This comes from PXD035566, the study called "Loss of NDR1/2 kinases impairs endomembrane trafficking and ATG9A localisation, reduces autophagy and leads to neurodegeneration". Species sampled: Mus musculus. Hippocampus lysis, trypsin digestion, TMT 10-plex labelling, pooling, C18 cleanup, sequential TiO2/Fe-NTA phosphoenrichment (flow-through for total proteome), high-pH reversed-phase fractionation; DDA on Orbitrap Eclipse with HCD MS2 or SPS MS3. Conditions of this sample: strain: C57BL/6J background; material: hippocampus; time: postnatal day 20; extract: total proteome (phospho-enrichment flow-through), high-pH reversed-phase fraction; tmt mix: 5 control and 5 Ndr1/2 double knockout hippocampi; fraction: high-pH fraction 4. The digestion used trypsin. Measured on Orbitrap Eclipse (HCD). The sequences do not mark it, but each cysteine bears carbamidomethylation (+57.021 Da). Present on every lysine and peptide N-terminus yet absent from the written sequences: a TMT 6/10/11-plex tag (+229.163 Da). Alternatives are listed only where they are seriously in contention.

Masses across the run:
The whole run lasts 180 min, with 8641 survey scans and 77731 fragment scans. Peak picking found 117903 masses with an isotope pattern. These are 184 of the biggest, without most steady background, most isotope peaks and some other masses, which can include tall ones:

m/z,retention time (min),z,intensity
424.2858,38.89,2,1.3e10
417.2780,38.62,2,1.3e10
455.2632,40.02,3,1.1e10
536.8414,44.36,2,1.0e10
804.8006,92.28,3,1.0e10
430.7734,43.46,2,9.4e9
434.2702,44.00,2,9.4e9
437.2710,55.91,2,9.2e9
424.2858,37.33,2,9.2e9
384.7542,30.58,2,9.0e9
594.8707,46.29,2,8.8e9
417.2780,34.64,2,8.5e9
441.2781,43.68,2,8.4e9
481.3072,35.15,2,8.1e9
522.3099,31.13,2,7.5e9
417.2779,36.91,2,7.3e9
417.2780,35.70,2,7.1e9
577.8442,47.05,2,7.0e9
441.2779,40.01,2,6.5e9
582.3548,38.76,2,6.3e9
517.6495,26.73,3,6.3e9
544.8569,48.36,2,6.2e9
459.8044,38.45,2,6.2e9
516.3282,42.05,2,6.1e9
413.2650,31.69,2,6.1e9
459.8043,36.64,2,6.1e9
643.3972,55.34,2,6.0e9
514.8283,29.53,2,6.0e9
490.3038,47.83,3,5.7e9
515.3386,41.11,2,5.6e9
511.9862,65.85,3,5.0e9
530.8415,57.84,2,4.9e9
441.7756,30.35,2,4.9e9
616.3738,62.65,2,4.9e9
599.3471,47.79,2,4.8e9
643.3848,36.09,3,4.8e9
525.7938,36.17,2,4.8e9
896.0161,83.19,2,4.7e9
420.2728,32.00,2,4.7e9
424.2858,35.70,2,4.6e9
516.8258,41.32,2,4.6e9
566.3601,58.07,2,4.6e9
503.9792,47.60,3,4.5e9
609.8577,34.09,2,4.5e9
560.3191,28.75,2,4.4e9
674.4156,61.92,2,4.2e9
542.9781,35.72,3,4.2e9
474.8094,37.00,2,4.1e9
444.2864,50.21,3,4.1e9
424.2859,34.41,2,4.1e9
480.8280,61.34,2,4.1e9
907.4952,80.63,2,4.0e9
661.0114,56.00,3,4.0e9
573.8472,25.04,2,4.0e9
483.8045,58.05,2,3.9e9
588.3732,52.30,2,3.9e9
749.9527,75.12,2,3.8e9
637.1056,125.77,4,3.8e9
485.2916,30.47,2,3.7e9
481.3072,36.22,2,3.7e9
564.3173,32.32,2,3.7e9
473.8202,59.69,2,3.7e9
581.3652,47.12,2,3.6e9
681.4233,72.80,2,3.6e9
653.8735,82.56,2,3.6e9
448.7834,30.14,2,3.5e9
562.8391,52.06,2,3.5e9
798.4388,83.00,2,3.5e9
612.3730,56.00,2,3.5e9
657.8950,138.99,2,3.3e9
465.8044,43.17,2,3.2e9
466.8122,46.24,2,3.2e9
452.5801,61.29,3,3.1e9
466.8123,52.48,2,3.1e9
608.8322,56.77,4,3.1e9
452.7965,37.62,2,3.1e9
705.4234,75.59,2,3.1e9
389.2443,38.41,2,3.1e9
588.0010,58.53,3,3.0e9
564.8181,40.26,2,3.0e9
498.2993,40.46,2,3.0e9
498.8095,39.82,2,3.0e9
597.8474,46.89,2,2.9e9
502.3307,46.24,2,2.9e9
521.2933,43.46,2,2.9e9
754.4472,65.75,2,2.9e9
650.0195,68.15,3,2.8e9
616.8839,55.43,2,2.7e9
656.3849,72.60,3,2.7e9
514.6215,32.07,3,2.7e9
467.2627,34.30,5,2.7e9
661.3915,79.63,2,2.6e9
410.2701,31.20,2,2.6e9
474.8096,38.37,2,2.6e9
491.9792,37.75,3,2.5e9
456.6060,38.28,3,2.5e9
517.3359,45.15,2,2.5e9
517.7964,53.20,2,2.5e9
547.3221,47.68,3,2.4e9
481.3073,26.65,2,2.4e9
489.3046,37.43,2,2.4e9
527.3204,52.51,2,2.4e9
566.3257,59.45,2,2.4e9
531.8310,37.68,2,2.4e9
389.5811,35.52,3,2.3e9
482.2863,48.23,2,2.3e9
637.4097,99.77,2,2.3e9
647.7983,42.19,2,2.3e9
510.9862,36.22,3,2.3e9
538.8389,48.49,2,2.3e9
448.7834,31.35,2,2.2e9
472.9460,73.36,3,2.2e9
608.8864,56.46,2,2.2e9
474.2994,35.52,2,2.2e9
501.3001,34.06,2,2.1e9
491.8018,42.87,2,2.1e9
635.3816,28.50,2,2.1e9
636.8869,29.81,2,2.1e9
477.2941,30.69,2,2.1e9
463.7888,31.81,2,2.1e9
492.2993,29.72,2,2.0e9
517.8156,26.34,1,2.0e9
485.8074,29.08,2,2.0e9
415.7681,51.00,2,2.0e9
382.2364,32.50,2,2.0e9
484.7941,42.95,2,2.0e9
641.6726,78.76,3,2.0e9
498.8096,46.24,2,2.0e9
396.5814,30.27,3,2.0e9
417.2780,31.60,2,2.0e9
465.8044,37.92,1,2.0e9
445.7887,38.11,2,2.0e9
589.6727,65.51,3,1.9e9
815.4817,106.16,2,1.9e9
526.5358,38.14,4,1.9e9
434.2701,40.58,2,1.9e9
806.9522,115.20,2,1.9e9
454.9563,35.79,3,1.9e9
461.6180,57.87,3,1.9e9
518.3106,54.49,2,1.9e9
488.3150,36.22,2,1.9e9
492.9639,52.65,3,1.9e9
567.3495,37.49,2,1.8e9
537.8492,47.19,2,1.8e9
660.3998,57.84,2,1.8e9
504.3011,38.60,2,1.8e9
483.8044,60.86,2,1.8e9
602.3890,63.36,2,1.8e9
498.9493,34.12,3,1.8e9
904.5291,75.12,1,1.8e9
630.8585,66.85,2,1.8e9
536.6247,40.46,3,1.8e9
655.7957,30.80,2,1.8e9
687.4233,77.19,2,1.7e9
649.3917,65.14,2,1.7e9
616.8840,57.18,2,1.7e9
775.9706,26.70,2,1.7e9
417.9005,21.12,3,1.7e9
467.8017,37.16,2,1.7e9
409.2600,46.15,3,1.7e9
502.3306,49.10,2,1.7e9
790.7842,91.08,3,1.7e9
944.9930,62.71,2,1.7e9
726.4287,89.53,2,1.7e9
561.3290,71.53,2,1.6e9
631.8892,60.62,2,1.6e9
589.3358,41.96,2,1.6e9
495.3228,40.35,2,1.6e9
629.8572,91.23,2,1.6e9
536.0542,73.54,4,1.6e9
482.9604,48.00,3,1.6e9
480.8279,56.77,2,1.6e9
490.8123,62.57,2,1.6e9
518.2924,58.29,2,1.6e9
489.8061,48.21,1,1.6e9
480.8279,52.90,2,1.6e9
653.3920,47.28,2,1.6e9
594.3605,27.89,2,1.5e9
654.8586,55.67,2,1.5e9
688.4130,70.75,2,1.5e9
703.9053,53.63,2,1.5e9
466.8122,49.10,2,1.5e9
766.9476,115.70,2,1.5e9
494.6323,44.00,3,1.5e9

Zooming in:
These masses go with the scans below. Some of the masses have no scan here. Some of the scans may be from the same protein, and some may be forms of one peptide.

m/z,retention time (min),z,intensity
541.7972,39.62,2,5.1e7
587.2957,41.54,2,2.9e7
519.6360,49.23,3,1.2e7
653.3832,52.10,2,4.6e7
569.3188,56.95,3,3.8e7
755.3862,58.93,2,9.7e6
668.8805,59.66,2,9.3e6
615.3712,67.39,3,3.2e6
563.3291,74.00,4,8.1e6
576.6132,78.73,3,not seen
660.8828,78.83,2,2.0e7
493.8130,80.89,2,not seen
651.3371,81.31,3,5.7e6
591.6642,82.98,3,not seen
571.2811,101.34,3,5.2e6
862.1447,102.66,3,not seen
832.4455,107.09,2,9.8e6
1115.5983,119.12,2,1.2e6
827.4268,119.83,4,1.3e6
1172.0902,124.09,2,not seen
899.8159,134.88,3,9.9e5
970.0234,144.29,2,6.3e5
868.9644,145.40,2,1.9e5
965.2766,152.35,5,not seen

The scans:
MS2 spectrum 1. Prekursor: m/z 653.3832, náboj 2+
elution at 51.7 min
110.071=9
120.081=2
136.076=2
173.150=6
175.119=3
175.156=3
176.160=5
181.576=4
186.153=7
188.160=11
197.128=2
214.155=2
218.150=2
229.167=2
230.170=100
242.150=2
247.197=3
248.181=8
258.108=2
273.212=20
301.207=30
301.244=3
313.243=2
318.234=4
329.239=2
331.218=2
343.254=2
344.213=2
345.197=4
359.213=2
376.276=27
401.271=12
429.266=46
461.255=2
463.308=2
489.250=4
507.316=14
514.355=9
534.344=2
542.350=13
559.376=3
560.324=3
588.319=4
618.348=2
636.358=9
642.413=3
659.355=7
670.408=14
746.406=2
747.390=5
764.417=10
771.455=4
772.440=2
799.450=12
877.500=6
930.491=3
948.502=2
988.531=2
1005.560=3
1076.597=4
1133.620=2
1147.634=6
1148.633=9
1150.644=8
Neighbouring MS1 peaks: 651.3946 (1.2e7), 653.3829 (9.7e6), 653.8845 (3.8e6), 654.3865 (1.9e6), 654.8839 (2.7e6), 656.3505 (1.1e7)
Annotated peaks:
| m/z | ion |
|---|---|
| 214.155 | int. QI-CO |
| 230.170 | cleaved tag |
| 242.150 | int. QI |
| 258.108 | int. QE |
| 273.212 | a_1 |
| 301.207 | b_1 |
| 376.276 | y_1 |
| 401.271 | a_2 |
| 429.266 | b_2 |
| 507.316 | y_2 |
| 514.355 | a_3 |
| 542.350 | b_3 |
| 618.348 | y_3-H2O |
| 636.358 | y_3 |
| 642.413 | a_4 |
| 670.408 | b_4 |
| 746.406 | y_4-H2O |
| 747.390 | y_4-NH3 |
| 764.417 | y_4 |
| 771.455 | a_5 |
| 799.450 | b_5 |
| 877.500 | y_5 |
| 930.491 | b_6 |
| 988.531 | y_6-NH3 |
| 1005.560 | y_6 |
Match: AQIQEMK, probability 90% or AQLQEMK, probability 5%
These differ only by I and L, which have the same mass.

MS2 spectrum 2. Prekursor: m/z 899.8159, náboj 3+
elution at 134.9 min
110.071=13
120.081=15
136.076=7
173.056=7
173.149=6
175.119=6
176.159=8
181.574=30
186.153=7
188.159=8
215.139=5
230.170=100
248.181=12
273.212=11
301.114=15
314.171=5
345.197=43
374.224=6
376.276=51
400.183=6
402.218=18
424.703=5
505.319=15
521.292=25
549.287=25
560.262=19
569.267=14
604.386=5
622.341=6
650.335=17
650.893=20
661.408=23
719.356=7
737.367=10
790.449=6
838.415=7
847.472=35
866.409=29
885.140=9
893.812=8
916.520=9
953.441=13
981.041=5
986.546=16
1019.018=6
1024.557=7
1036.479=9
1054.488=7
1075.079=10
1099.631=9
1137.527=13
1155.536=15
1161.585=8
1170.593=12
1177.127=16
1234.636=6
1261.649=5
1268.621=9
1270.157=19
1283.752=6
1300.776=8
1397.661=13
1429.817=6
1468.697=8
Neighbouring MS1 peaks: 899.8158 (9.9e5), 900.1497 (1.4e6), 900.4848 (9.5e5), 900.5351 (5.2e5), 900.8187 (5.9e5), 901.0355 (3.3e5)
Annotated peaks:
| m/z | ion |
|---|---|
| 120.081 | imm. F |
| 215.139 | int. TL |
| 230.170 | cleaved tag |
| 314.171 | int. LEA |
| 345.197 | b_1 |
| 374.224 | a_2 |
| 376.276 | y_1 |
| 402.218 | b_2 |
| 505.319 | y_2 |
| 521.292 | a_3 |
| 549.287 | b_3 |
| 604.386 | y_3 |
| 622.341 | a_4 |
| 650.335 | b_4 |
| 650.893 | y_10²⁺ |
| 661.408 | y_4 |
| 719.356 | b_5-H2O |
| 737.367 | b_5 |
| 790.449 | y_5 |
| 838.415 | a_6 |
| 847.472 | y_6 |
| 866.409 | b_6 |
| 893.812 | prec-H2O³⁺ |
| 916.520 | y_15²⁺ |
| 953.441 | b_7 |
| 981.041 | y_16²⁺ |
| 986.546 | y_7-NH3 |
| 1019.018 | b_17²⁺ |
| 1024.557 | y_17²⁺ |
| 1036.479 | b_8-H2O |
| 1054.488 | b_8 |
| 1075.079 | y_18²⁺ |
| 1099.631 | y_8-NH3 |
| 1137.527 | b_9-H2O |
| 1155.536 | b_9 |
| 1161.585 | b_20²⁺ |
| 1177.127 | y_20²⁺ |
| 1268.621 | b_10 |
| 1283.752 | y_10-NH3 |
| 1300.776 | y_10 |
| 1397.661 | b_11 |
| 1429.817 | y_11 |
| 1468.697 | b_12 |
Match: DGFTSESTTLEALLRGEGVEK, probability 99%

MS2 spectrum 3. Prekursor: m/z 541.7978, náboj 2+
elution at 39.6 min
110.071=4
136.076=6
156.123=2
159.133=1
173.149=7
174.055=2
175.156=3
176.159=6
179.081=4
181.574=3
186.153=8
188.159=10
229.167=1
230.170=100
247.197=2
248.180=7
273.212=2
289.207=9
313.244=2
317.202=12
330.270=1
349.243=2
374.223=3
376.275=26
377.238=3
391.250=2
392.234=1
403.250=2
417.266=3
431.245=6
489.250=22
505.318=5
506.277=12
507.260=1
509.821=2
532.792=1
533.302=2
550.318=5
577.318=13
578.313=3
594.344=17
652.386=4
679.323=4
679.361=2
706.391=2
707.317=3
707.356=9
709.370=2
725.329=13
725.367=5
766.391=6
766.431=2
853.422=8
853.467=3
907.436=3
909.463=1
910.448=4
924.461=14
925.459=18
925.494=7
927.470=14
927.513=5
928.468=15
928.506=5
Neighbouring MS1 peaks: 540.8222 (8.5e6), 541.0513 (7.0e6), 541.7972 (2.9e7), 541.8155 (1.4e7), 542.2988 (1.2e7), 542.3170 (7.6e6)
Annotated peaks:
| m/z | ion |
|---|---|
| 230.170 | cleaved tag |
| 289.207 | a_1 |
| 317.202 | b_1 |
| 489.250 | y_4-NH3 |
| 506.277 | y_4 |
| 532.792 | prec-H2O²⁺ |
| 577.318 | b_3 |
| 766.391 | y_6 |
Match: SLM[Oxidation]SMIR, probability 70% or anything else, probability 30%

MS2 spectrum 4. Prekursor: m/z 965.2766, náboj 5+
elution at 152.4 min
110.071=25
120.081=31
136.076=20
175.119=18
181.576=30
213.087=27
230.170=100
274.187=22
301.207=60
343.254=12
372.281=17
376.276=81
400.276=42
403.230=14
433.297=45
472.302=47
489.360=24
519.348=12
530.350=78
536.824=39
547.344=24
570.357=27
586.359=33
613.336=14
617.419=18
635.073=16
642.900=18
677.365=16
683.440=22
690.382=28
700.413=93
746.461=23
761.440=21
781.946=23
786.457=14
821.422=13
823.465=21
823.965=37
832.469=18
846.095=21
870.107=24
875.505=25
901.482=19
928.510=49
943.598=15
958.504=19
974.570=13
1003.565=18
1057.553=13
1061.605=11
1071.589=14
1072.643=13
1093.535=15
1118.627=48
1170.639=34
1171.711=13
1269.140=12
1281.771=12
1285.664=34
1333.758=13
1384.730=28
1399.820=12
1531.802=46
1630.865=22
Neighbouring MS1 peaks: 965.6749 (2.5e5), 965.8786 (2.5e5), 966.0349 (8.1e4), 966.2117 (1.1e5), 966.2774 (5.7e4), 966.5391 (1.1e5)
Annotated peaks:
| m/z | ion |
|---|---|
| 110.071 | imm. H |
| 120.081 | imm. F |
| 136.076 | imm. Y |
| 230.170 | cleaved tag |
| 376.276 | y_1 |
| 433.297 | y_2 |
| 530.350 | y_3 |
| 677.365 | b_10²⁺ |
| 690.382 | y_4 |
| 821.422 | y_5 |
| 846.095 | b_20³⁺ |
| 1093.535 | y_8 |
Match: ERPEISLPSDFEHTIHVGFDAVTGEFTPDLYGSQMCPGK, probability 60% or anything else, probability 40%

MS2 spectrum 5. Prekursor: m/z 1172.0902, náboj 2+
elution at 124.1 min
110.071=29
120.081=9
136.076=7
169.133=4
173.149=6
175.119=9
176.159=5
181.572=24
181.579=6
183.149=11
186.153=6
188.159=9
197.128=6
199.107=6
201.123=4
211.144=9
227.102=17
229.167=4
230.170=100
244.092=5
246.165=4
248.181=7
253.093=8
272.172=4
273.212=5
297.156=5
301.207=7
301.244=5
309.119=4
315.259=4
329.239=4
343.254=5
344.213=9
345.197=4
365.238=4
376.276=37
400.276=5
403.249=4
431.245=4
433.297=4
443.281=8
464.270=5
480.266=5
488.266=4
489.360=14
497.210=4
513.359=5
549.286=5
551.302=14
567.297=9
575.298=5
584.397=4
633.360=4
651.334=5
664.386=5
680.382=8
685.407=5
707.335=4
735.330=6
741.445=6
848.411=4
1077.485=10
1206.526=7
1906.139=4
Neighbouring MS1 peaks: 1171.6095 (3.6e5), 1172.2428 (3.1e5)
Annotated peaks:
| m/z | ion |
|---|---|
| 120.081 | imm. F |
| 230.170 | cleaved tag |
| 344.213 | b_1 |
| 376.276 | y_1 |
| 403.249 | a_2 |
| 431.245 | b_2 |
| 488.266 | b_3 |
| 575.298 | b_4 |
| 651.334 | y_3 |
| 707.335 | a_5 |
| 735.330 | b_5 |
| 848.411 | b_6 |
| 1077.485 | b_9 |
| 1206.526 | b_10 |
Match: NSGSCLGGDEIFLLCDK, probability 99%

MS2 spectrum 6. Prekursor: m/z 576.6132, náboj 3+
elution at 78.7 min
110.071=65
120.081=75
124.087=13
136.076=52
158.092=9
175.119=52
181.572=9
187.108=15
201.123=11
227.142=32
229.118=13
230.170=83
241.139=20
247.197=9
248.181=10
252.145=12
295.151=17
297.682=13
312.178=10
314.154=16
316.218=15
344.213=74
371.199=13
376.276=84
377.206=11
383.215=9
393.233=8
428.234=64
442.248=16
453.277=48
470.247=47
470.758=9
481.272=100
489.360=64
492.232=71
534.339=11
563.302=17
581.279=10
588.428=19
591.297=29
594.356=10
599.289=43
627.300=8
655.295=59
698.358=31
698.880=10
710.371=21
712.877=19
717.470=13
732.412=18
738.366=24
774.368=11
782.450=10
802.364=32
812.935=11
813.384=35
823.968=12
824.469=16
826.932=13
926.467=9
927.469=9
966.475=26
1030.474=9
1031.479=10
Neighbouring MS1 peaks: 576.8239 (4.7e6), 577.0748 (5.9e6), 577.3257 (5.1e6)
Annotated peaks:
| m/z | ion |
|---|---|
| 110.071 | imm. H |
| 120.081 | imm. F |
| 136.076 | imm. Y |
| 158.092 | y_1-NH3 |
| 175.119 | y_1 |
| 230.170 | cleaved tag |
| 295.151 | y_2-NH3 |
| 312.178 | y_2 |
| 377.206 | b_1 |
| 383.215 | y_3 |
| 428.234 | b_2-CH4SO |
| 470.247 | y_4 |
| 492.232 | b_2 |
| 581.279 | y_5-H2O |
| 591.297 | b_3-CH4SO |
| 599.289 | y_5 |
| 627.300 | a_3 |
| 655.295 | b_3 |
| 698.358 | y_6 |
| 738.366 | b_4-CH4SO |
| 774.368 | a_4 |
| 802.364 | b_4 |
| 813.384 | y_7 |
| 926.467 | y_8 |
| 927.469 | y_8 isotope |
| 966.475 | b_6-CH4SO |
| 1030.474 | b_6 |
| 1031.479 | b_6 isotope |
Match: M[Oxidation]DYFLDVESAHR, probability 99%

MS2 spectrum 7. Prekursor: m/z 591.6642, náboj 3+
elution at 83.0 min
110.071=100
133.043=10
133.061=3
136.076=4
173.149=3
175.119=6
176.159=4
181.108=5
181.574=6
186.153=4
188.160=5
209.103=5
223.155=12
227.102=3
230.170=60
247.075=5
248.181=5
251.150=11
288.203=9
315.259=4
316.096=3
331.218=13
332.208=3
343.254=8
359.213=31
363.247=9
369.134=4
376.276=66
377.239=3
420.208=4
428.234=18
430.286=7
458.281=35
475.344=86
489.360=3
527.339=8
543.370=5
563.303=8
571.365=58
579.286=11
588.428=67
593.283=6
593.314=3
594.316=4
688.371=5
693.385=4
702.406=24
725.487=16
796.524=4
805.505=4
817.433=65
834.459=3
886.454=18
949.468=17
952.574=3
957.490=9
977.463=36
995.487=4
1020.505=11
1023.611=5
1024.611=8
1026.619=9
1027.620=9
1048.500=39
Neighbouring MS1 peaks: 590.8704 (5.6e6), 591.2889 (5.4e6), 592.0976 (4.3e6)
Annotated peaks:
| m/z | ion |
|---|---|
| 110.071 | imm. H |
| 133.043 | imm. C(cam) |
| 181.108 | int. AH-CO |
| 209.103 | int. AH |
| 223.155 | int. HL-CO |
| 230.170 | cleaved tag |
| 247.075 | int. MD |
| 251.150 | int. HL |
| 331.218 | a_1 |
| 359.213 | b_1 |
| 363.247 | y_4²⁺ |
| 369.134 | int. CAH |
| 376.276 | y_1 |
| 430.286 | a_2 |
| 458.281 | b_2 |
| 475.344 | y_2 |
| 543.370 | a_3 |
| 571.365 | b_3 |
| 588.428 | y_3 |
| 593.283 | b_8²⁺ |
| 702.406 | b_4 |
| 725.487 | y_4 |
| 796.524 | y_5 |
| 817.433 | b_5 |
| 949.468 | a_6 |
| 977.463 | b_6 |
| 1020.505 | a_7 |
| 1048.500 | b_7 |
Match: EVLMDCAHLVK, probability 99%

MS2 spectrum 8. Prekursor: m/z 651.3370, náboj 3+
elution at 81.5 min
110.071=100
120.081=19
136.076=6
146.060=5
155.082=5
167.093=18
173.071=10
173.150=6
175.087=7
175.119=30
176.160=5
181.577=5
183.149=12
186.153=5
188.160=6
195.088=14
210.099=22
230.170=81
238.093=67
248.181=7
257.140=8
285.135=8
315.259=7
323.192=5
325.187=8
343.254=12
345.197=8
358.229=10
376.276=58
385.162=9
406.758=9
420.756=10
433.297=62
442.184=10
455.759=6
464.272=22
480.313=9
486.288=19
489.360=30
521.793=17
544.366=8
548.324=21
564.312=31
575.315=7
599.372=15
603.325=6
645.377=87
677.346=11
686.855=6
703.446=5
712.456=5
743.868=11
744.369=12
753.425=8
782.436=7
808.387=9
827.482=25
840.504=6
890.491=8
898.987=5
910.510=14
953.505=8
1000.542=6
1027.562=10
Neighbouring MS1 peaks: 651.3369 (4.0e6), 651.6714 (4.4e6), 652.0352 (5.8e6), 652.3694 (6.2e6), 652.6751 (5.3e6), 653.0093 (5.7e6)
Annotated peaks: nothing assigned
Match: not identified

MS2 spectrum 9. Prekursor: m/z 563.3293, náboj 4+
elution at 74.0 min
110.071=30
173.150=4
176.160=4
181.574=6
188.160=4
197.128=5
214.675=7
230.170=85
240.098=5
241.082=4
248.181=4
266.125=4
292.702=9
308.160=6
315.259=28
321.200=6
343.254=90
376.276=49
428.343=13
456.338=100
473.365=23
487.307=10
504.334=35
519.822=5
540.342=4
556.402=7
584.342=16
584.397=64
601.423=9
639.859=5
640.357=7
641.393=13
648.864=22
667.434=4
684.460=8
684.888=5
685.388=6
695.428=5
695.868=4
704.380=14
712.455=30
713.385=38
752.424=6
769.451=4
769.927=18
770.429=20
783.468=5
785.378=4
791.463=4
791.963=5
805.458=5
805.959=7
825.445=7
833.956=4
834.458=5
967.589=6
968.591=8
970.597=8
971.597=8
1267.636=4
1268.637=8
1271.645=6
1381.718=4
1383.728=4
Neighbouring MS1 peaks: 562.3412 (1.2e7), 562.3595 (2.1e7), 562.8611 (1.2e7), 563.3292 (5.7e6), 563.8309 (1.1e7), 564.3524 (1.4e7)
Annotated peaks:
| m/z | ion |
|---|---|
| 110.071 | imm. H |
| 230.170 | cleaved tag |
| 266.125 | int. QH |
| 315.259 | a_1 |
| 321.200 | y_3²⁺ |
| 343.254 | b_1 |
| 376.276 | y_1 |
| 428.343 | a_2 |
| 456.338 | b_2 |
| 487.307 | y_2-NH3 |
| 504.334 | y_2 |
| 519.822 | y_6²⁺ |
| 556.402 | a_3 |
| 584.342 | y_7²⁺ |
| 584.397 | b_3 |
| 639.859 | y_8-H2O²⁺ |
| 640.357 | y_8-NH3²⁺ |
| 641.393 | y_3 |
| 648.864 | y_8²⁺ |
| 684.460 | a_4 |
| 684.888 | b_9²⁺ |
| 685.388 | b_9²⁺ isotope |
| 695.428 | b_4-NH3 |
| 704.380 | y_9-H2O²⁺ |
| 712.455 | b_4 |
| 713.385 | y_9²⁺ |
| 752.424 | y_4-NH3 |
| 769.451 | y_4 |
| 769.927 | y_10²⁺ |
| 770.429 | y_10²⁺ isotope |
| 805.458 | b_11²⁺ |
| 805.959 | b_11²⁺ isotope |
| 825.445 | y_11-NH3²⁺ |
| 833.956 | y_11²⁺ |
| 834.458 | y_11²⁺ isotope |
Match: LIQQLEEERIQHQK, probability 99%

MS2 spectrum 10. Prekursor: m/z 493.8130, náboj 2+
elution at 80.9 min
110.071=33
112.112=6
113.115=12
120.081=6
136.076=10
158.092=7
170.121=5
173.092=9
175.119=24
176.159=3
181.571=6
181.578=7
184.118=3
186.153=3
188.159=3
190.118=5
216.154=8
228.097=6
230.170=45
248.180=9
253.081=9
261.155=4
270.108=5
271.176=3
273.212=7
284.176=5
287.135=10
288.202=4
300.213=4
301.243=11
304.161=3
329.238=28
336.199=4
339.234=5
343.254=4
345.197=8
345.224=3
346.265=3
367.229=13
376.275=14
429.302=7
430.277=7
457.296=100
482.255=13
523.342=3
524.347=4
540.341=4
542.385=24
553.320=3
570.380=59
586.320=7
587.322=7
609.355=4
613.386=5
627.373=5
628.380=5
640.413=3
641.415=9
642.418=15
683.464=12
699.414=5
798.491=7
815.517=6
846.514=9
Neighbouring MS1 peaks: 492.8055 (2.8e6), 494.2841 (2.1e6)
Annotated peaks:
| m/z | ion |
|---|---|
| 158.092 | y_1-NH3 |
| 175.119 | y_1 |
| 230.170 | cleaved tag |
| 271.176 | y_2-NH3 |
| 288.202 | y_2 |
| 345.197 | b_1 |
| 430.277 | y_4 |
| 628.380 | b_4 |
| 642.418 | y_6 |
| 699.414 | b_5 |
Match: DVIAALR, probability 55% or anything else, probability 45%

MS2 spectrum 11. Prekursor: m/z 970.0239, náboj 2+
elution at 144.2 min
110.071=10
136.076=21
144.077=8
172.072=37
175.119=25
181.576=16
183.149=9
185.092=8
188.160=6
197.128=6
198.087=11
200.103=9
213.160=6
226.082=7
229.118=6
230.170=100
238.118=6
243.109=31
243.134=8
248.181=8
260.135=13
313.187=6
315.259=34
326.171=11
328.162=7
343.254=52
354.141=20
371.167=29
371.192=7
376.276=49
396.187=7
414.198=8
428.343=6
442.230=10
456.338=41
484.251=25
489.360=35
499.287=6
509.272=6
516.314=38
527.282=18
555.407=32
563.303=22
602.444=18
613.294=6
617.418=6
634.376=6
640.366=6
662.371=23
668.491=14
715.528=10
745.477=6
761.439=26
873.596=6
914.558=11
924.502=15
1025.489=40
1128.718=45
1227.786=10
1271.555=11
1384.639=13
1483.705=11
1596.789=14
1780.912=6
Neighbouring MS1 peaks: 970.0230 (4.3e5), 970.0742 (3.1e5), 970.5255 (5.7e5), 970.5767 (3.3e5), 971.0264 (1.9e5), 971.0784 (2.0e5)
Annotated peaks:
| m/z | ion |
|---|---|
| 136.076 | imm. Y |
| 175.119 | y_1 |
| 230.170 | cleaved tag |
| 315.259 | a_1 |
| 343.254 | b_1 |
| 428.343 | a_2 |
| 456.338 | b_2 |
| 499.287 | y_4-NH3 |
| 516.314 | y_4 |
| 555.407 | b_3 |
| 668.491 | b_4 |
| 914.558 | b_6 |
| 1025.489 | y_9 |
| 1271.555 | y_11 |
| 1384.639 | y_12 |
| 1483.705 | y_13 |
| 1596.789 | y_14 |
Match: IIVIMDSYGSDLVER, probability 99%

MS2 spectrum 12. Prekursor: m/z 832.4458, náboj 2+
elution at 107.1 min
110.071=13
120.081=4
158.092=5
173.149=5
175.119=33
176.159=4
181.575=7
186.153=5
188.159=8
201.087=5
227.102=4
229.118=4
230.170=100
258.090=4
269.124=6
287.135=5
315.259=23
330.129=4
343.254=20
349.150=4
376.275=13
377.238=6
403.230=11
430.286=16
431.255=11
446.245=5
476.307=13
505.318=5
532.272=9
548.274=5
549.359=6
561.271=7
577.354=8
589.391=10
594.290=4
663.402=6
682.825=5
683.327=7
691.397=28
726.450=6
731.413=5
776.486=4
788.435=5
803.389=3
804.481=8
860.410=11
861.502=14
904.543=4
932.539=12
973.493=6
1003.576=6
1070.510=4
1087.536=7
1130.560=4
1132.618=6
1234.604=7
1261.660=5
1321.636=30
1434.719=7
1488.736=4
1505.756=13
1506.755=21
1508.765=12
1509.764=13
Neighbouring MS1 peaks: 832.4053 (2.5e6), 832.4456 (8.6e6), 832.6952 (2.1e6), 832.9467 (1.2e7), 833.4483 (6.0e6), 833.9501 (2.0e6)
Annotated peaks:
| m/z | ion |
|---|---|
| 120.081 | imm. F |
| 158.092 | y_1-NH3 |
| 175.119 | y_1 |
| 201.087 | int. AE |
| 229.118 | int. EV |
| 230.170 | cleaved tag |
| 287.135 | y_2-NH3 |
| 315.259 | a_1 |
| 330.129 | int. AEE |
| 343.254 | b_1 |
| 349.150 | int. SFN |
| 403.230 | y_3 |
| 430.286 | b_2 |
| 532.272 | y_4 |
| 549.359 | a_3 |
| 577.354 | b_3 |
| 663.402 | a_4 |
| 691.397 | b_4 |
| 776.486 | a_5 |
| 803.389 | y_7 |
| 804.481 | b_5 |
| 860.410 | y_8 |
| 861.502 | b_6 |
| 904.543 | a_7 |
| 932.539 | b_7 |
| 973.493 | y_9 |
| 1003.576 | b_8 |
| 1070.510 | y_10-NH3 |
| 1087.536 | y_10 |
| 1132.618 | b_9 |
| 1234.604 | y_11 |
| 1261.660 | b_10 |
| 1321.636 | y_12 |
Match: ISFNLGAAEEVER, probability 99%

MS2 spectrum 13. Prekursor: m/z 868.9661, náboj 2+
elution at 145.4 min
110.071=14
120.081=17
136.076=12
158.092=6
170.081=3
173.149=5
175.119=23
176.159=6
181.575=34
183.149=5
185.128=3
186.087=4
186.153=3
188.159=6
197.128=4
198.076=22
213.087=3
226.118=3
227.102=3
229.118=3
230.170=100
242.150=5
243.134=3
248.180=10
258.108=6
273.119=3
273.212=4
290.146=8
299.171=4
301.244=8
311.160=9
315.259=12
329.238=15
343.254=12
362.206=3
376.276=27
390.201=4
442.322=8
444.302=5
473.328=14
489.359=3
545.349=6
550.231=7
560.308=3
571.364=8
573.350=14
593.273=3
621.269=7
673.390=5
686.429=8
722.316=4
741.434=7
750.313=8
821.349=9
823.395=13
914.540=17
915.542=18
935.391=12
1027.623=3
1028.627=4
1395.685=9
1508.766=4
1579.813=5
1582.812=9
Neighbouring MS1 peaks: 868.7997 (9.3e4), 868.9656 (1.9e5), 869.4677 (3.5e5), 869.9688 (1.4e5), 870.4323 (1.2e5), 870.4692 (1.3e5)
Annotated peaks:
| m/z | ion |
|---|---|
| 136.076 | imm. Y |
| 158.092 | y_1-NH3 |
| 175.119 | y_1 |
| 230.170 | cleaved tag |
| 273.119 | y_2-NH3 |
| 290.146 | y_2 |
| 315.259 | a_1 |
| 343.254 | b_1 |
| 444.302 | b_2 |
| 545.349 | a_3 |
| 573.350 | b_3 |
| 686.429 | b_4 |
| 823.395 | y_6 |
| 914.540 | b_6 |
| 915.542 | b_6 isotope |
| 1027.623 | b_7 |
| 1028.627 | b_7 isotope |
Match: LTELLDLYQEDR, probability 99%

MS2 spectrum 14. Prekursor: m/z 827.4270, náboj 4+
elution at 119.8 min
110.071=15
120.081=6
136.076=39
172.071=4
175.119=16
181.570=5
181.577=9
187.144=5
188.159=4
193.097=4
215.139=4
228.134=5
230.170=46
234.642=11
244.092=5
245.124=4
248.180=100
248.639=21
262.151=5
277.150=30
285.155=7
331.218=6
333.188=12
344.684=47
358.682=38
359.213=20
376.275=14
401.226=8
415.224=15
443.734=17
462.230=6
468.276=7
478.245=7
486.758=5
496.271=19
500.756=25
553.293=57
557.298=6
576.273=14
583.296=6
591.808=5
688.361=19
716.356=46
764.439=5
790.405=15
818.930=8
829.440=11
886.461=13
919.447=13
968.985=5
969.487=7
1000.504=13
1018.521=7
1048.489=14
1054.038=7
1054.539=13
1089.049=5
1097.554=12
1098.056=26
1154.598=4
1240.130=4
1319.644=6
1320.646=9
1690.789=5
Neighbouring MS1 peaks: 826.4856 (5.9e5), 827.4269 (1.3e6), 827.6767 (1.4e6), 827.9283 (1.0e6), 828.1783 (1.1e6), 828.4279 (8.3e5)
Annotated peaks: nothing assigned
Match: none found

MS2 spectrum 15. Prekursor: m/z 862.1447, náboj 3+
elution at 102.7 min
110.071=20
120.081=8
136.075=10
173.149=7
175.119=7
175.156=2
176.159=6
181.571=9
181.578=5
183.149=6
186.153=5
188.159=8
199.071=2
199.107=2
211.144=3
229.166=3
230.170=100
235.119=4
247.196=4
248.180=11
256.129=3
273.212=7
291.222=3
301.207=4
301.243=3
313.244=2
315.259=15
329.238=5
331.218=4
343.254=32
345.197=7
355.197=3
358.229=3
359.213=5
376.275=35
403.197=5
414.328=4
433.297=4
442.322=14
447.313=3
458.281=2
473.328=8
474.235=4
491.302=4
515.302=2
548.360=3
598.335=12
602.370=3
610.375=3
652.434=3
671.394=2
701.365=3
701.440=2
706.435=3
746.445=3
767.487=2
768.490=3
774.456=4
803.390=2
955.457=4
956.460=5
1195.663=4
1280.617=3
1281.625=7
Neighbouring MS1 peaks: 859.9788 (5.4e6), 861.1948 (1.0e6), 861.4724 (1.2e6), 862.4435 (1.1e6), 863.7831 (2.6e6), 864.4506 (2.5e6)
Annotated peaks: nothing assigned
Match: not identified

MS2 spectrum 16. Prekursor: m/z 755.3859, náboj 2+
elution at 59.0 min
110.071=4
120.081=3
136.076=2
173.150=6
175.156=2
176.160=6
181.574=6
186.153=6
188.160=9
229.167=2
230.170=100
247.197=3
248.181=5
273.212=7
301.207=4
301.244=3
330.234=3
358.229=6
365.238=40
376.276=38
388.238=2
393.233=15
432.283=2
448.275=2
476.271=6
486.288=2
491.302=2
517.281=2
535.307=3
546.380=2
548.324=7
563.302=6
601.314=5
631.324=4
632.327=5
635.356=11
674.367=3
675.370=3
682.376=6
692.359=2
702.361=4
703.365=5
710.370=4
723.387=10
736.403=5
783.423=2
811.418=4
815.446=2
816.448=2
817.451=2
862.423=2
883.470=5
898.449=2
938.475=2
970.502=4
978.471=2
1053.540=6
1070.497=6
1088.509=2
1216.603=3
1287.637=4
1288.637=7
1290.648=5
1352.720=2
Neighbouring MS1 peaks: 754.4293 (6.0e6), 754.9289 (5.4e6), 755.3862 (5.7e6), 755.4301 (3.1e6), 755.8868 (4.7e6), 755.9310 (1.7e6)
Annotated peaks:
| m/z | ion |
|---|---|
| 120.081 | imm. F |
| 136.076 | imm. Y |
| 230.170 | cleaved tag |
| 365.238 | a_1 |
| 376.276 | y_1 |
| 393.233 | b_1 |
| 476.271 | b_2-CH4SO |
| 491.302 | y_2 |
| 548.324 | y_3 |
| 563.302 | b_3-CH4SO |
| 635.356 | y_4 |
| 710.370 | b_4-CH4SO |
| 723.387 | prec-CH4SO²⁺ |
| 736.403 | y_5 |
| 811.418 | b_5-CH4SO |
| 883.470 | y_6 |
| 898.449 | b_6-CH4SO |
| 970.502 | y_7 |
| 1053.540 | y_8-CH4SO |
| 1070.497 | b_8-CH4SO |
Match: YM[Oxidation]SFTSGDK, probability 99%

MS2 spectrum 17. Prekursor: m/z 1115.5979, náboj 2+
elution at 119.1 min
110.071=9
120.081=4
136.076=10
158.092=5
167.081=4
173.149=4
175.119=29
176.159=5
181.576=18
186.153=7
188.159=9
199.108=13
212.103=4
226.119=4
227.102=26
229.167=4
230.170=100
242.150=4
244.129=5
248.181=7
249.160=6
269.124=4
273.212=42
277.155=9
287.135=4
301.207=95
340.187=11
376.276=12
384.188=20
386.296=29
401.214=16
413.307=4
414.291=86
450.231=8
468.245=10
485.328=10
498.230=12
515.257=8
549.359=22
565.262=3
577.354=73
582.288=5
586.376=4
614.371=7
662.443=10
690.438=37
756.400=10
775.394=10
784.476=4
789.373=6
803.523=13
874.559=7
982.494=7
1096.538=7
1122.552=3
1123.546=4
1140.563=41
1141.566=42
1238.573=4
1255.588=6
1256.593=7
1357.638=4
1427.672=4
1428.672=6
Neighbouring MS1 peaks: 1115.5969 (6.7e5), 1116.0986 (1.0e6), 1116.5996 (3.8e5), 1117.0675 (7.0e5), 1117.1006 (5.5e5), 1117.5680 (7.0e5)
Annotated peaks:
| m/z | ion |
|---|---|
| 136.076 | imm. Y |
| 158.092 | y_1-NH3 |
| 175.119 | y_1 |
| 199.108 | int. TP |
| 212.103 | int. NP |
| 227.102 | int. PE |
| 230.170 | cleaved tag |
| 242.150 | int. LQ |
| 249.160 | int. LY-CO |
| 273.212 | a_1 |
| 277.155 | int. LY |
| 287.135 | y_2-NH3 |
| 301.207 | b_1 |
| 340.187 | int. PEL |
| 384.188 | y_3-NH3 |
| 386.296 | a_2 |
| 401.214 | y_3 |
| 414.291 | b_2 |
| 468.245 | int. PELQ |
| 498.230 | y_4-NH3 |
| 515.257 | y_4 |
| 549.359 | a_3 |
| 577.354 | b_3 |
| 582.288 | int. PELQN |
| 662.443 | a_4 |
| 690.438 | b_4 |
| 756.400 | y_6 |
| 803.523 | b_5 |
| 874.559 | b_6 |
| 982.494 | y_8 |
| 1122.552 | y_10-H2O |
| 1123.546 | y_10-NH3 |
| 1140.563 | y_10 |
| 1141.566 | y_10 isotope |
| 1238.573 | y_11-NH3 |
| 1255.588 | y_11 |
| 1256.593 | y_11 isotope |
| 1427.672 | y_13 |
| 1428.672 | y_13 isotope |
Match: ALYLIATN[Deamidated]GTPELQNPER, probability 99%

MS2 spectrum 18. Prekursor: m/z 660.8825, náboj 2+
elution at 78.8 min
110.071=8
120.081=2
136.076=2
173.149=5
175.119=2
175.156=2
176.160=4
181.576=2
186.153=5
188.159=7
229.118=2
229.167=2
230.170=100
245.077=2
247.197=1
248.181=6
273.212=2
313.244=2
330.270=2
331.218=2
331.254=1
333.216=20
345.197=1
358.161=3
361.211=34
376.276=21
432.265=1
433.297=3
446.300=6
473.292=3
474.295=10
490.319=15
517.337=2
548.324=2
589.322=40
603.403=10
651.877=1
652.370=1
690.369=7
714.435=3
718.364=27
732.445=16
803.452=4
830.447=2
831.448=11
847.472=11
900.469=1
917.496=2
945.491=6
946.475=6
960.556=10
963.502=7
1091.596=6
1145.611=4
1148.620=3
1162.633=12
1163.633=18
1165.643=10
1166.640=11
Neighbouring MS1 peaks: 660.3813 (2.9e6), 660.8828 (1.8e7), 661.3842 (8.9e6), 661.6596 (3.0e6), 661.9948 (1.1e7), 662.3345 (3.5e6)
Annotated peaks:
| m/z | ion |
|---|---|
| 229.118 | int. ID |
| 230.170 | cleaved tag |
| 245.077 | int. DE |
| 333.216 | a_1 |
| 358.161 | int. IDE |
| 361.211 | b_1 |
| 376.276 | y_1 |
| 446.300 | a_2 |
| 473.292 | y_2-NH3 |
| 474.295 | b_2 |
| 490.319 | y_2 |
| 589.322 | b_3 |
| 603.403 | y_3 |
| 651.877 | prec-H2O²⁺ |
| 652.370 | prec-NH3²⁺ |
| 690.369 | a_4 |
| 714.435 | y_4-H2O |
| 718.364 | b_4 |
| 732.445 | y_4 |
| 803.452 | a_5 |
| 830.447 | y_5-NH3 |
| 831.448 | b_5 |
| 847.472 | y_5 |
| 917.496 | a_6 |
| 945.491 | b_6 |
| 960.556 | y_6 |
Match: MIDELNK, probability 99%

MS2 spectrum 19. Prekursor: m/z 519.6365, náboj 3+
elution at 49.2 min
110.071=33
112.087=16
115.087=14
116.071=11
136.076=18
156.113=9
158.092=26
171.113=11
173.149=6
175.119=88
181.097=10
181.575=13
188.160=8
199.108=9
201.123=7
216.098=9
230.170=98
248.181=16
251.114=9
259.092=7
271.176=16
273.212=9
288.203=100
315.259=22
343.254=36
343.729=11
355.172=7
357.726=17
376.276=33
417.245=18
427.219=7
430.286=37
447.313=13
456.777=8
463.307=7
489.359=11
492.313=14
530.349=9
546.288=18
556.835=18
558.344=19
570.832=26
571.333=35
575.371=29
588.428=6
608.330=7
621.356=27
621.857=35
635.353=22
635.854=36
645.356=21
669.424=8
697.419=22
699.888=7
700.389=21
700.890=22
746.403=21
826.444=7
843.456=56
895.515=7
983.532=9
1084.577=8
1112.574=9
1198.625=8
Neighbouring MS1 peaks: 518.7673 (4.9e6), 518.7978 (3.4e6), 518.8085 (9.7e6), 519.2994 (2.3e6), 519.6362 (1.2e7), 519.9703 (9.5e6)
Annotated peaks:
| m/z | ion |
|---|---|
| 112.087 | imm. R-NH3 |
| 158.092 | y_1-NH3 |
| 171.113 | int. PT-CO |
| 175.119 | y_1 |
| 181.097 | int. PT-H2O |
| 199.108 | int. PT |
| 201.123 | int. TV |
| 216.098 | int. SQ |
| 230.170 | cleaved tag |
| 259.092 | int. EE |
| 271.176 | y_2-NH3 |
| 288.203 | y_2 |
| 315.259 | a_1 |
| 343.254 | b_1 |
| 357.726 | b_4²⁺ |
| 417.245 | y_3 |
| 427.219 | int. PTVE |
| 430.286 | b_2 |
| 456.777 | b_6²⁺ |
| 530.349 | a_3 |
| 546.288 | y_4 |
| 558.344 | b_3 |
| 570.832 | b_8²⁺ |
| 571.333 | b_8²⁺ isotope |
| 635.353 | b_9²⁺ |
| 645.356 | y_5 |
| 697.419 | b_4-NH3 |
| 746.403 | y_6 |
| 843.456 | y_7 |
| 895.515 | b_6-NH3 |
Match: LSQRPTVEELR, probability 99%

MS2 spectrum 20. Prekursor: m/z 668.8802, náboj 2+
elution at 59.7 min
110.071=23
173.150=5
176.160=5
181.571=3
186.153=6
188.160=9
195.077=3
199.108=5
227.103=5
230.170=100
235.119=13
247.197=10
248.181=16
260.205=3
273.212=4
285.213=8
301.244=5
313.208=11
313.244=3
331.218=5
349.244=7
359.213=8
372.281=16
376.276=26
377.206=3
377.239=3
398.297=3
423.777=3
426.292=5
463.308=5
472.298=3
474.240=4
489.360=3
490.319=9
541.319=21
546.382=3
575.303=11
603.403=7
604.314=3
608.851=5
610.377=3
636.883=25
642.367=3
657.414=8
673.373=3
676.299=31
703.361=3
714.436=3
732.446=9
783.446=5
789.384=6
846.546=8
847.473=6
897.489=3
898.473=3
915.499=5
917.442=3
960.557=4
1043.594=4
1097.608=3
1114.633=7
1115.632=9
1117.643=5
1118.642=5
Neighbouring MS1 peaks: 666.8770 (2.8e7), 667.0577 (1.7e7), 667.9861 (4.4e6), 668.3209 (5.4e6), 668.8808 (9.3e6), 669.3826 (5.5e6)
Compared with scan 18, this peptide measures about 16.00 Da heavier. The peaks in common include that scan's y_1, y_2, y_3, y_4, y_5 and y_6. Shifted by that mass: scan 18's b_1 to 377.206.
Annotated peaks:
| m/z | ion |
|---|---|
| 230.170 | cleaved tag |
| 376.276 | y_1 |
| 377.206 | b_1 |
| 426.292 | b_2-CH4SO |
| 490.319 | y_2 |
| 541.319 | b_3-CH4SO |
| 603.403 | y_3 |
| 636.883 | prec-CH4SO²⁺ |
| 714.436 | y_4-H2O |
| 732.446 | y_4 |
| 783.446 | b_5-CH4SO |
| 847.473 | y_5 |
| 897.489 | b_6-CH4SO |
| 960.557 | y_6 |
Match: M[Oxidation]IDELNK, probability 90%

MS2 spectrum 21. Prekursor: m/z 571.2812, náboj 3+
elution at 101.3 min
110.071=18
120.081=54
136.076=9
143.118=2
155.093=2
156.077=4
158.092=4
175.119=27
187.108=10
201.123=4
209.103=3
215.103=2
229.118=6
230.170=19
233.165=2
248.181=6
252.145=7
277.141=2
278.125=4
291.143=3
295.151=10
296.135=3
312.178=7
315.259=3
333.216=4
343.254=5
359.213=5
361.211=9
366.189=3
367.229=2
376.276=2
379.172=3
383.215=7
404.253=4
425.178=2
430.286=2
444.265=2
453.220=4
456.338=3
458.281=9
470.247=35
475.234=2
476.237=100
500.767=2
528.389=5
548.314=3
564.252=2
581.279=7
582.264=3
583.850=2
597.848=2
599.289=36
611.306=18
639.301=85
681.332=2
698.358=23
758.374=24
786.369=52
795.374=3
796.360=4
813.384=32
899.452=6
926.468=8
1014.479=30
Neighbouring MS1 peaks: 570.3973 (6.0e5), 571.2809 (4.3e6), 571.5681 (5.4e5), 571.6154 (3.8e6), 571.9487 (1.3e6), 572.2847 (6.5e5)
Compared with scan 6, this peptide measures about 16.00 Da lighter. The peaks in common include that scan's y_1, y_2, y_3, y_4, y_5, y_6, y_7 and y_8. Moved by the same mass: that scan's b_1 to 361.211, b_2 to 476.237, b_3 to 639.301, b_4 to 786.369, b_6 to 1014.479.
Annotated peaks:
| m/z | ion |
|---|---|
| 110.071 | imm. H |
| 120.081 | imm. F |
| 136.076 | imm. Y |
| 158.092 | y_1-NH3 |
| 175.119 | y_1 |
| 187.108 | int. DV-CO |
| 201.123 | int. LD-CO |
| 209.103 | int. AH |
| 215.103 | int. DV |
| 229.118 | int. LD |
| 230.170 | cleaved tag |
| 278.125 | int. SAH-H2O |
| 291.143 | y_5-H2O²⁺ |
| 295.151 | y_2-NH3 |
| 296.135 | int. SAH |
| 312.178 | y_2 |
| 333.216 | a_1 |
| 361.211 | b_1 |
| 366.189 | y_3-NH3 |
| 383.215 | y_3 |
| 425.178 | int. ESAH |
| 453.220 | y_4-NH3 |
| 470.247 | y_4 |
| 476.237 | b_2 |
| 581.279 | y_5-H2O |
| 582.264 | y_5-NH3 |
| 599.289 | y_5 |
| 611.306 | a_3 |
| 639.301 | b_3 |
| 681.332 | y_6-NH3 |
| 698.358 | y_6 |
| 758.374 | a_4 |
| 786.369 | b_4 |
| 795.374 | y_7-H2O |
| 796.360 | y_7-NH3 |
| 813.384 | y_7 |
| 899.452 | b_5 |
| 926.468 | y_8 |
| 1014.479 | b_6 |
Match: MDYFLDVESAHR, probability 99%

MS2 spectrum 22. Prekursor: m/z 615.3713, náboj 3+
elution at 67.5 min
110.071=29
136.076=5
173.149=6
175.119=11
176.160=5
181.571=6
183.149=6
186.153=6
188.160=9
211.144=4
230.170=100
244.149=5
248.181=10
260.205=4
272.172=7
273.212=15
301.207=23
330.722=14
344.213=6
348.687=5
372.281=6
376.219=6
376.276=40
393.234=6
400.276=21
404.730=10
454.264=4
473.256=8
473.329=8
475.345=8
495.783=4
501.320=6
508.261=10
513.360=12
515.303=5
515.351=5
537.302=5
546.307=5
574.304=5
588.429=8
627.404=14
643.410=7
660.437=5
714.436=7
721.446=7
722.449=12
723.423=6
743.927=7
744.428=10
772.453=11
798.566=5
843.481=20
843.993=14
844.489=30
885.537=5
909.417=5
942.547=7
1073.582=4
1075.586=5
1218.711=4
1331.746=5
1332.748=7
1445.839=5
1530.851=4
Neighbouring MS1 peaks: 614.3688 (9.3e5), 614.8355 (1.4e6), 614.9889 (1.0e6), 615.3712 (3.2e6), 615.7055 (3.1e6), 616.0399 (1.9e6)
Annotated peaks:
| m/z | ion |
|---|---|
| 230.170 | cleaved tag |
| 273.212 | a_1 |
| 301.207 | b_1 |
| 330.722 | y_3²⁺ |
| 372.281 | a_2 |
| 376.276 | y_1 |
| 400.276 | b_2 |
| 501.320 | y_6²⁺ |
| 513.360 | b_3 |
| 515.303 | y_11³⁺ |
| 515.351 | y_2-NH3 |
| 627.404 | b_4 |
| 643.410 | y_3-NH3 |
| 660.437 | y_3 |
| 714.436 | b_5 |
| 772.453 | y_11²⁺ |
| 843.481 | b_6 |
| 885.537 | y_5-NH3 |
| 942.547 | b_7 |
| 1331.746 | y_9 |
| 1332.748 | y_9 isotope |
Match: AVLNSEVLEQRK, probability 99%

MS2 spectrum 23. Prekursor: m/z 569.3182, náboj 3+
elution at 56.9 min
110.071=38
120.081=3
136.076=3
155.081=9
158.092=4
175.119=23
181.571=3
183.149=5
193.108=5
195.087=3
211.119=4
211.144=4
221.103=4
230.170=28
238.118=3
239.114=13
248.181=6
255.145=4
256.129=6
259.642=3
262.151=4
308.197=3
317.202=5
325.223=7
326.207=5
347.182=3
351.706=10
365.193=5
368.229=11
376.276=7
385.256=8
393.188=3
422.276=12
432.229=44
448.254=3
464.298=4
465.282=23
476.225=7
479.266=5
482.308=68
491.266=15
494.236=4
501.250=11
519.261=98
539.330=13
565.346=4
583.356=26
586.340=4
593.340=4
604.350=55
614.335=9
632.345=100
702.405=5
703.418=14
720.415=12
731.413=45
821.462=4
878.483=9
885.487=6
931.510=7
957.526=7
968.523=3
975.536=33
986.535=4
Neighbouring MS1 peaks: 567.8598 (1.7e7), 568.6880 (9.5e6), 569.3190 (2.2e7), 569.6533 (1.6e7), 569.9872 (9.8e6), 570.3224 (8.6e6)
Annotated peaks:
| m/z | ion |
|---|---|
| 110.071 | imm. H |
| 155.081 | int. PG |
| 158.092 | y_1-NH3 |
| 175.119 | y_1 |
| 183.149 | int. PI-CO |
| 211.119 | int. TH-CO |
| 211.144 | int. PI |
| 221.103 | int. TH-H2O |
| 230.170 | cleaved tag |
| 238.118 | int. PGT-H2O |
| 239.114 | int. TH |
| 256.129 | int. PGT |
| 308.197 | int. PPI |
| 317.202 | b_1 |
| 351.706 | y_6-H2O²⁺ |
| 368.229 | y_3-NH3 |
| 385.256 | y_3 |
| 393.188 | int. PGTH |
| 432.229 | b_2 |
| 464.298 | y_4-H2O |
| 465.282 | y_4-NH3 |
| 479.266 | y_9-H2O²⁺ |
| 482.308 | y_4 |
| 491.266 | a_3 |
| 494.236 | int. PGTHT |
| 501.250 | b_3-H2O |
| 519.261 | b_3 |
| 565.346 | y_5-H2O |
| 583.356 | y_5 |
| 604.350 | a_4 |
| 614.335 | b_4-H2O |
| 632.345 | b_4 |
| 702.405 | y_6-H2O |
| 703.418 | a_5 |
| 720.415 | y_6 |
| 731.413 | b_5 |
| 821.462 | y_7 |
| 878.483 | y_8 |
| 885.487 | b_7 |
| 957.526 | y_9-H2O |
| 968.523 | b_8-H2O |
| 975.536 | y_9 |
| 986.535 | b_8 |
Match: SDSLVPGTHTPPIR, probability 99%

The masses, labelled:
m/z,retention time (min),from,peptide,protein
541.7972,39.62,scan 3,SLM[Oxidation]SMIR (uncertain),"Shtn1, if the peptide is right"
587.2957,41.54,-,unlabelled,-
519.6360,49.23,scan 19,LSQRPTVEELR,Phactr1
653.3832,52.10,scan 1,AQIQEMK,Ccdc25
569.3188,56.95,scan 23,SDSLVPGTHTPPIR,Phactr1
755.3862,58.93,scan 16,YM[Oxidation]SFTSGDK,Pak3
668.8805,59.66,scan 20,M[Oxidation]IDELNK,Phactr1 (or a close relative)
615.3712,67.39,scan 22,AVLNSEVLEQRK,Shtn1
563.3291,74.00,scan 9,LIQQLEEERIQHQK,Shtn1
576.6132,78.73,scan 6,M[Oxidation]DYFLDVESAHR,Phactr1
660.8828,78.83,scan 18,MIDELNK,Phactr1 (or a close relative)
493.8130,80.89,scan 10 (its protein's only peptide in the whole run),DVIAALR (uncertain),"Kifc3, if the peptide is right (rests on one peptide)"
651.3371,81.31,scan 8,unlabelled,-
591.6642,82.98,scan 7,EVLMDCAHLVK,Ccdc25
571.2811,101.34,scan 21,MDYFLDVESAHR,Phactr1
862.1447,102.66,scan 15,unlabelled,-
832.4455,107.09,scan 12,ISFNLGAAEEVER,Phactr1
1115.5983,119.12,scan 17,ALYLIATN[Deamidated]GTPELQNPER,Pak3
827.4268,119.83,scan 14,unlabelled,-
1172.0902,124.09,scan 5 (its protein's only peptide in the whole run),NSGSCLGGDEIFLLCDK,Rela (rests on one peptide)
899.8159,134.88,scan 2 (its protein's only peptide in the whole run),DGFTSESTTLEALLRGEGVEK,Dpf3 (rests on one peptide)
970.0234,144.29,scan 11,IIVIMDSYGSDLVER,Acsl1
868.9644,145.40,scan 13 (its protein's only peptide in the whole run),LTELLDLYQEDR,Virma (rests on one peptide)
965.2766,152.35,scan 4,ERPEISLPSDFEHTIHVGFDAVTGEFTPDLYGSQMCPGK (uncertain),"Pak3, if the peptide is right"

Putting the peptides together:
- Scans 1 and 7: 2 peptides of Coiled-coil domain-containing protein 25 (Ccdc25, Q78PG9). These scans cover residues 66-76 and 161-167 of its 208 residues.
- Scans 6, 12, 18, 19, 20, 21 and 23: 5 peptides of Phosphatase and actin regulator 1 (Phactr1, Q2M3X8). These scans cover residues 6-17, 77-89, 95-108, 312-318 and 504-514 of its 580 residues. 1 of the peptides could also come from a close relative.
- Scans 9 and 22: 2 peptides of Shootin-1 (Shtn1, Q8K2Q9). These scans cover residues 187-198 and 272-285 of its 631 residues. Scan 3 may belong here too.
- Scans 16 and 17: 2 peptides of Serine/threonine-protein kinase PAK 3 (Pak3, Q61036). These scans cover residues 152-160 and 485-502 of its 559 residues. Scan 4 may belong here too.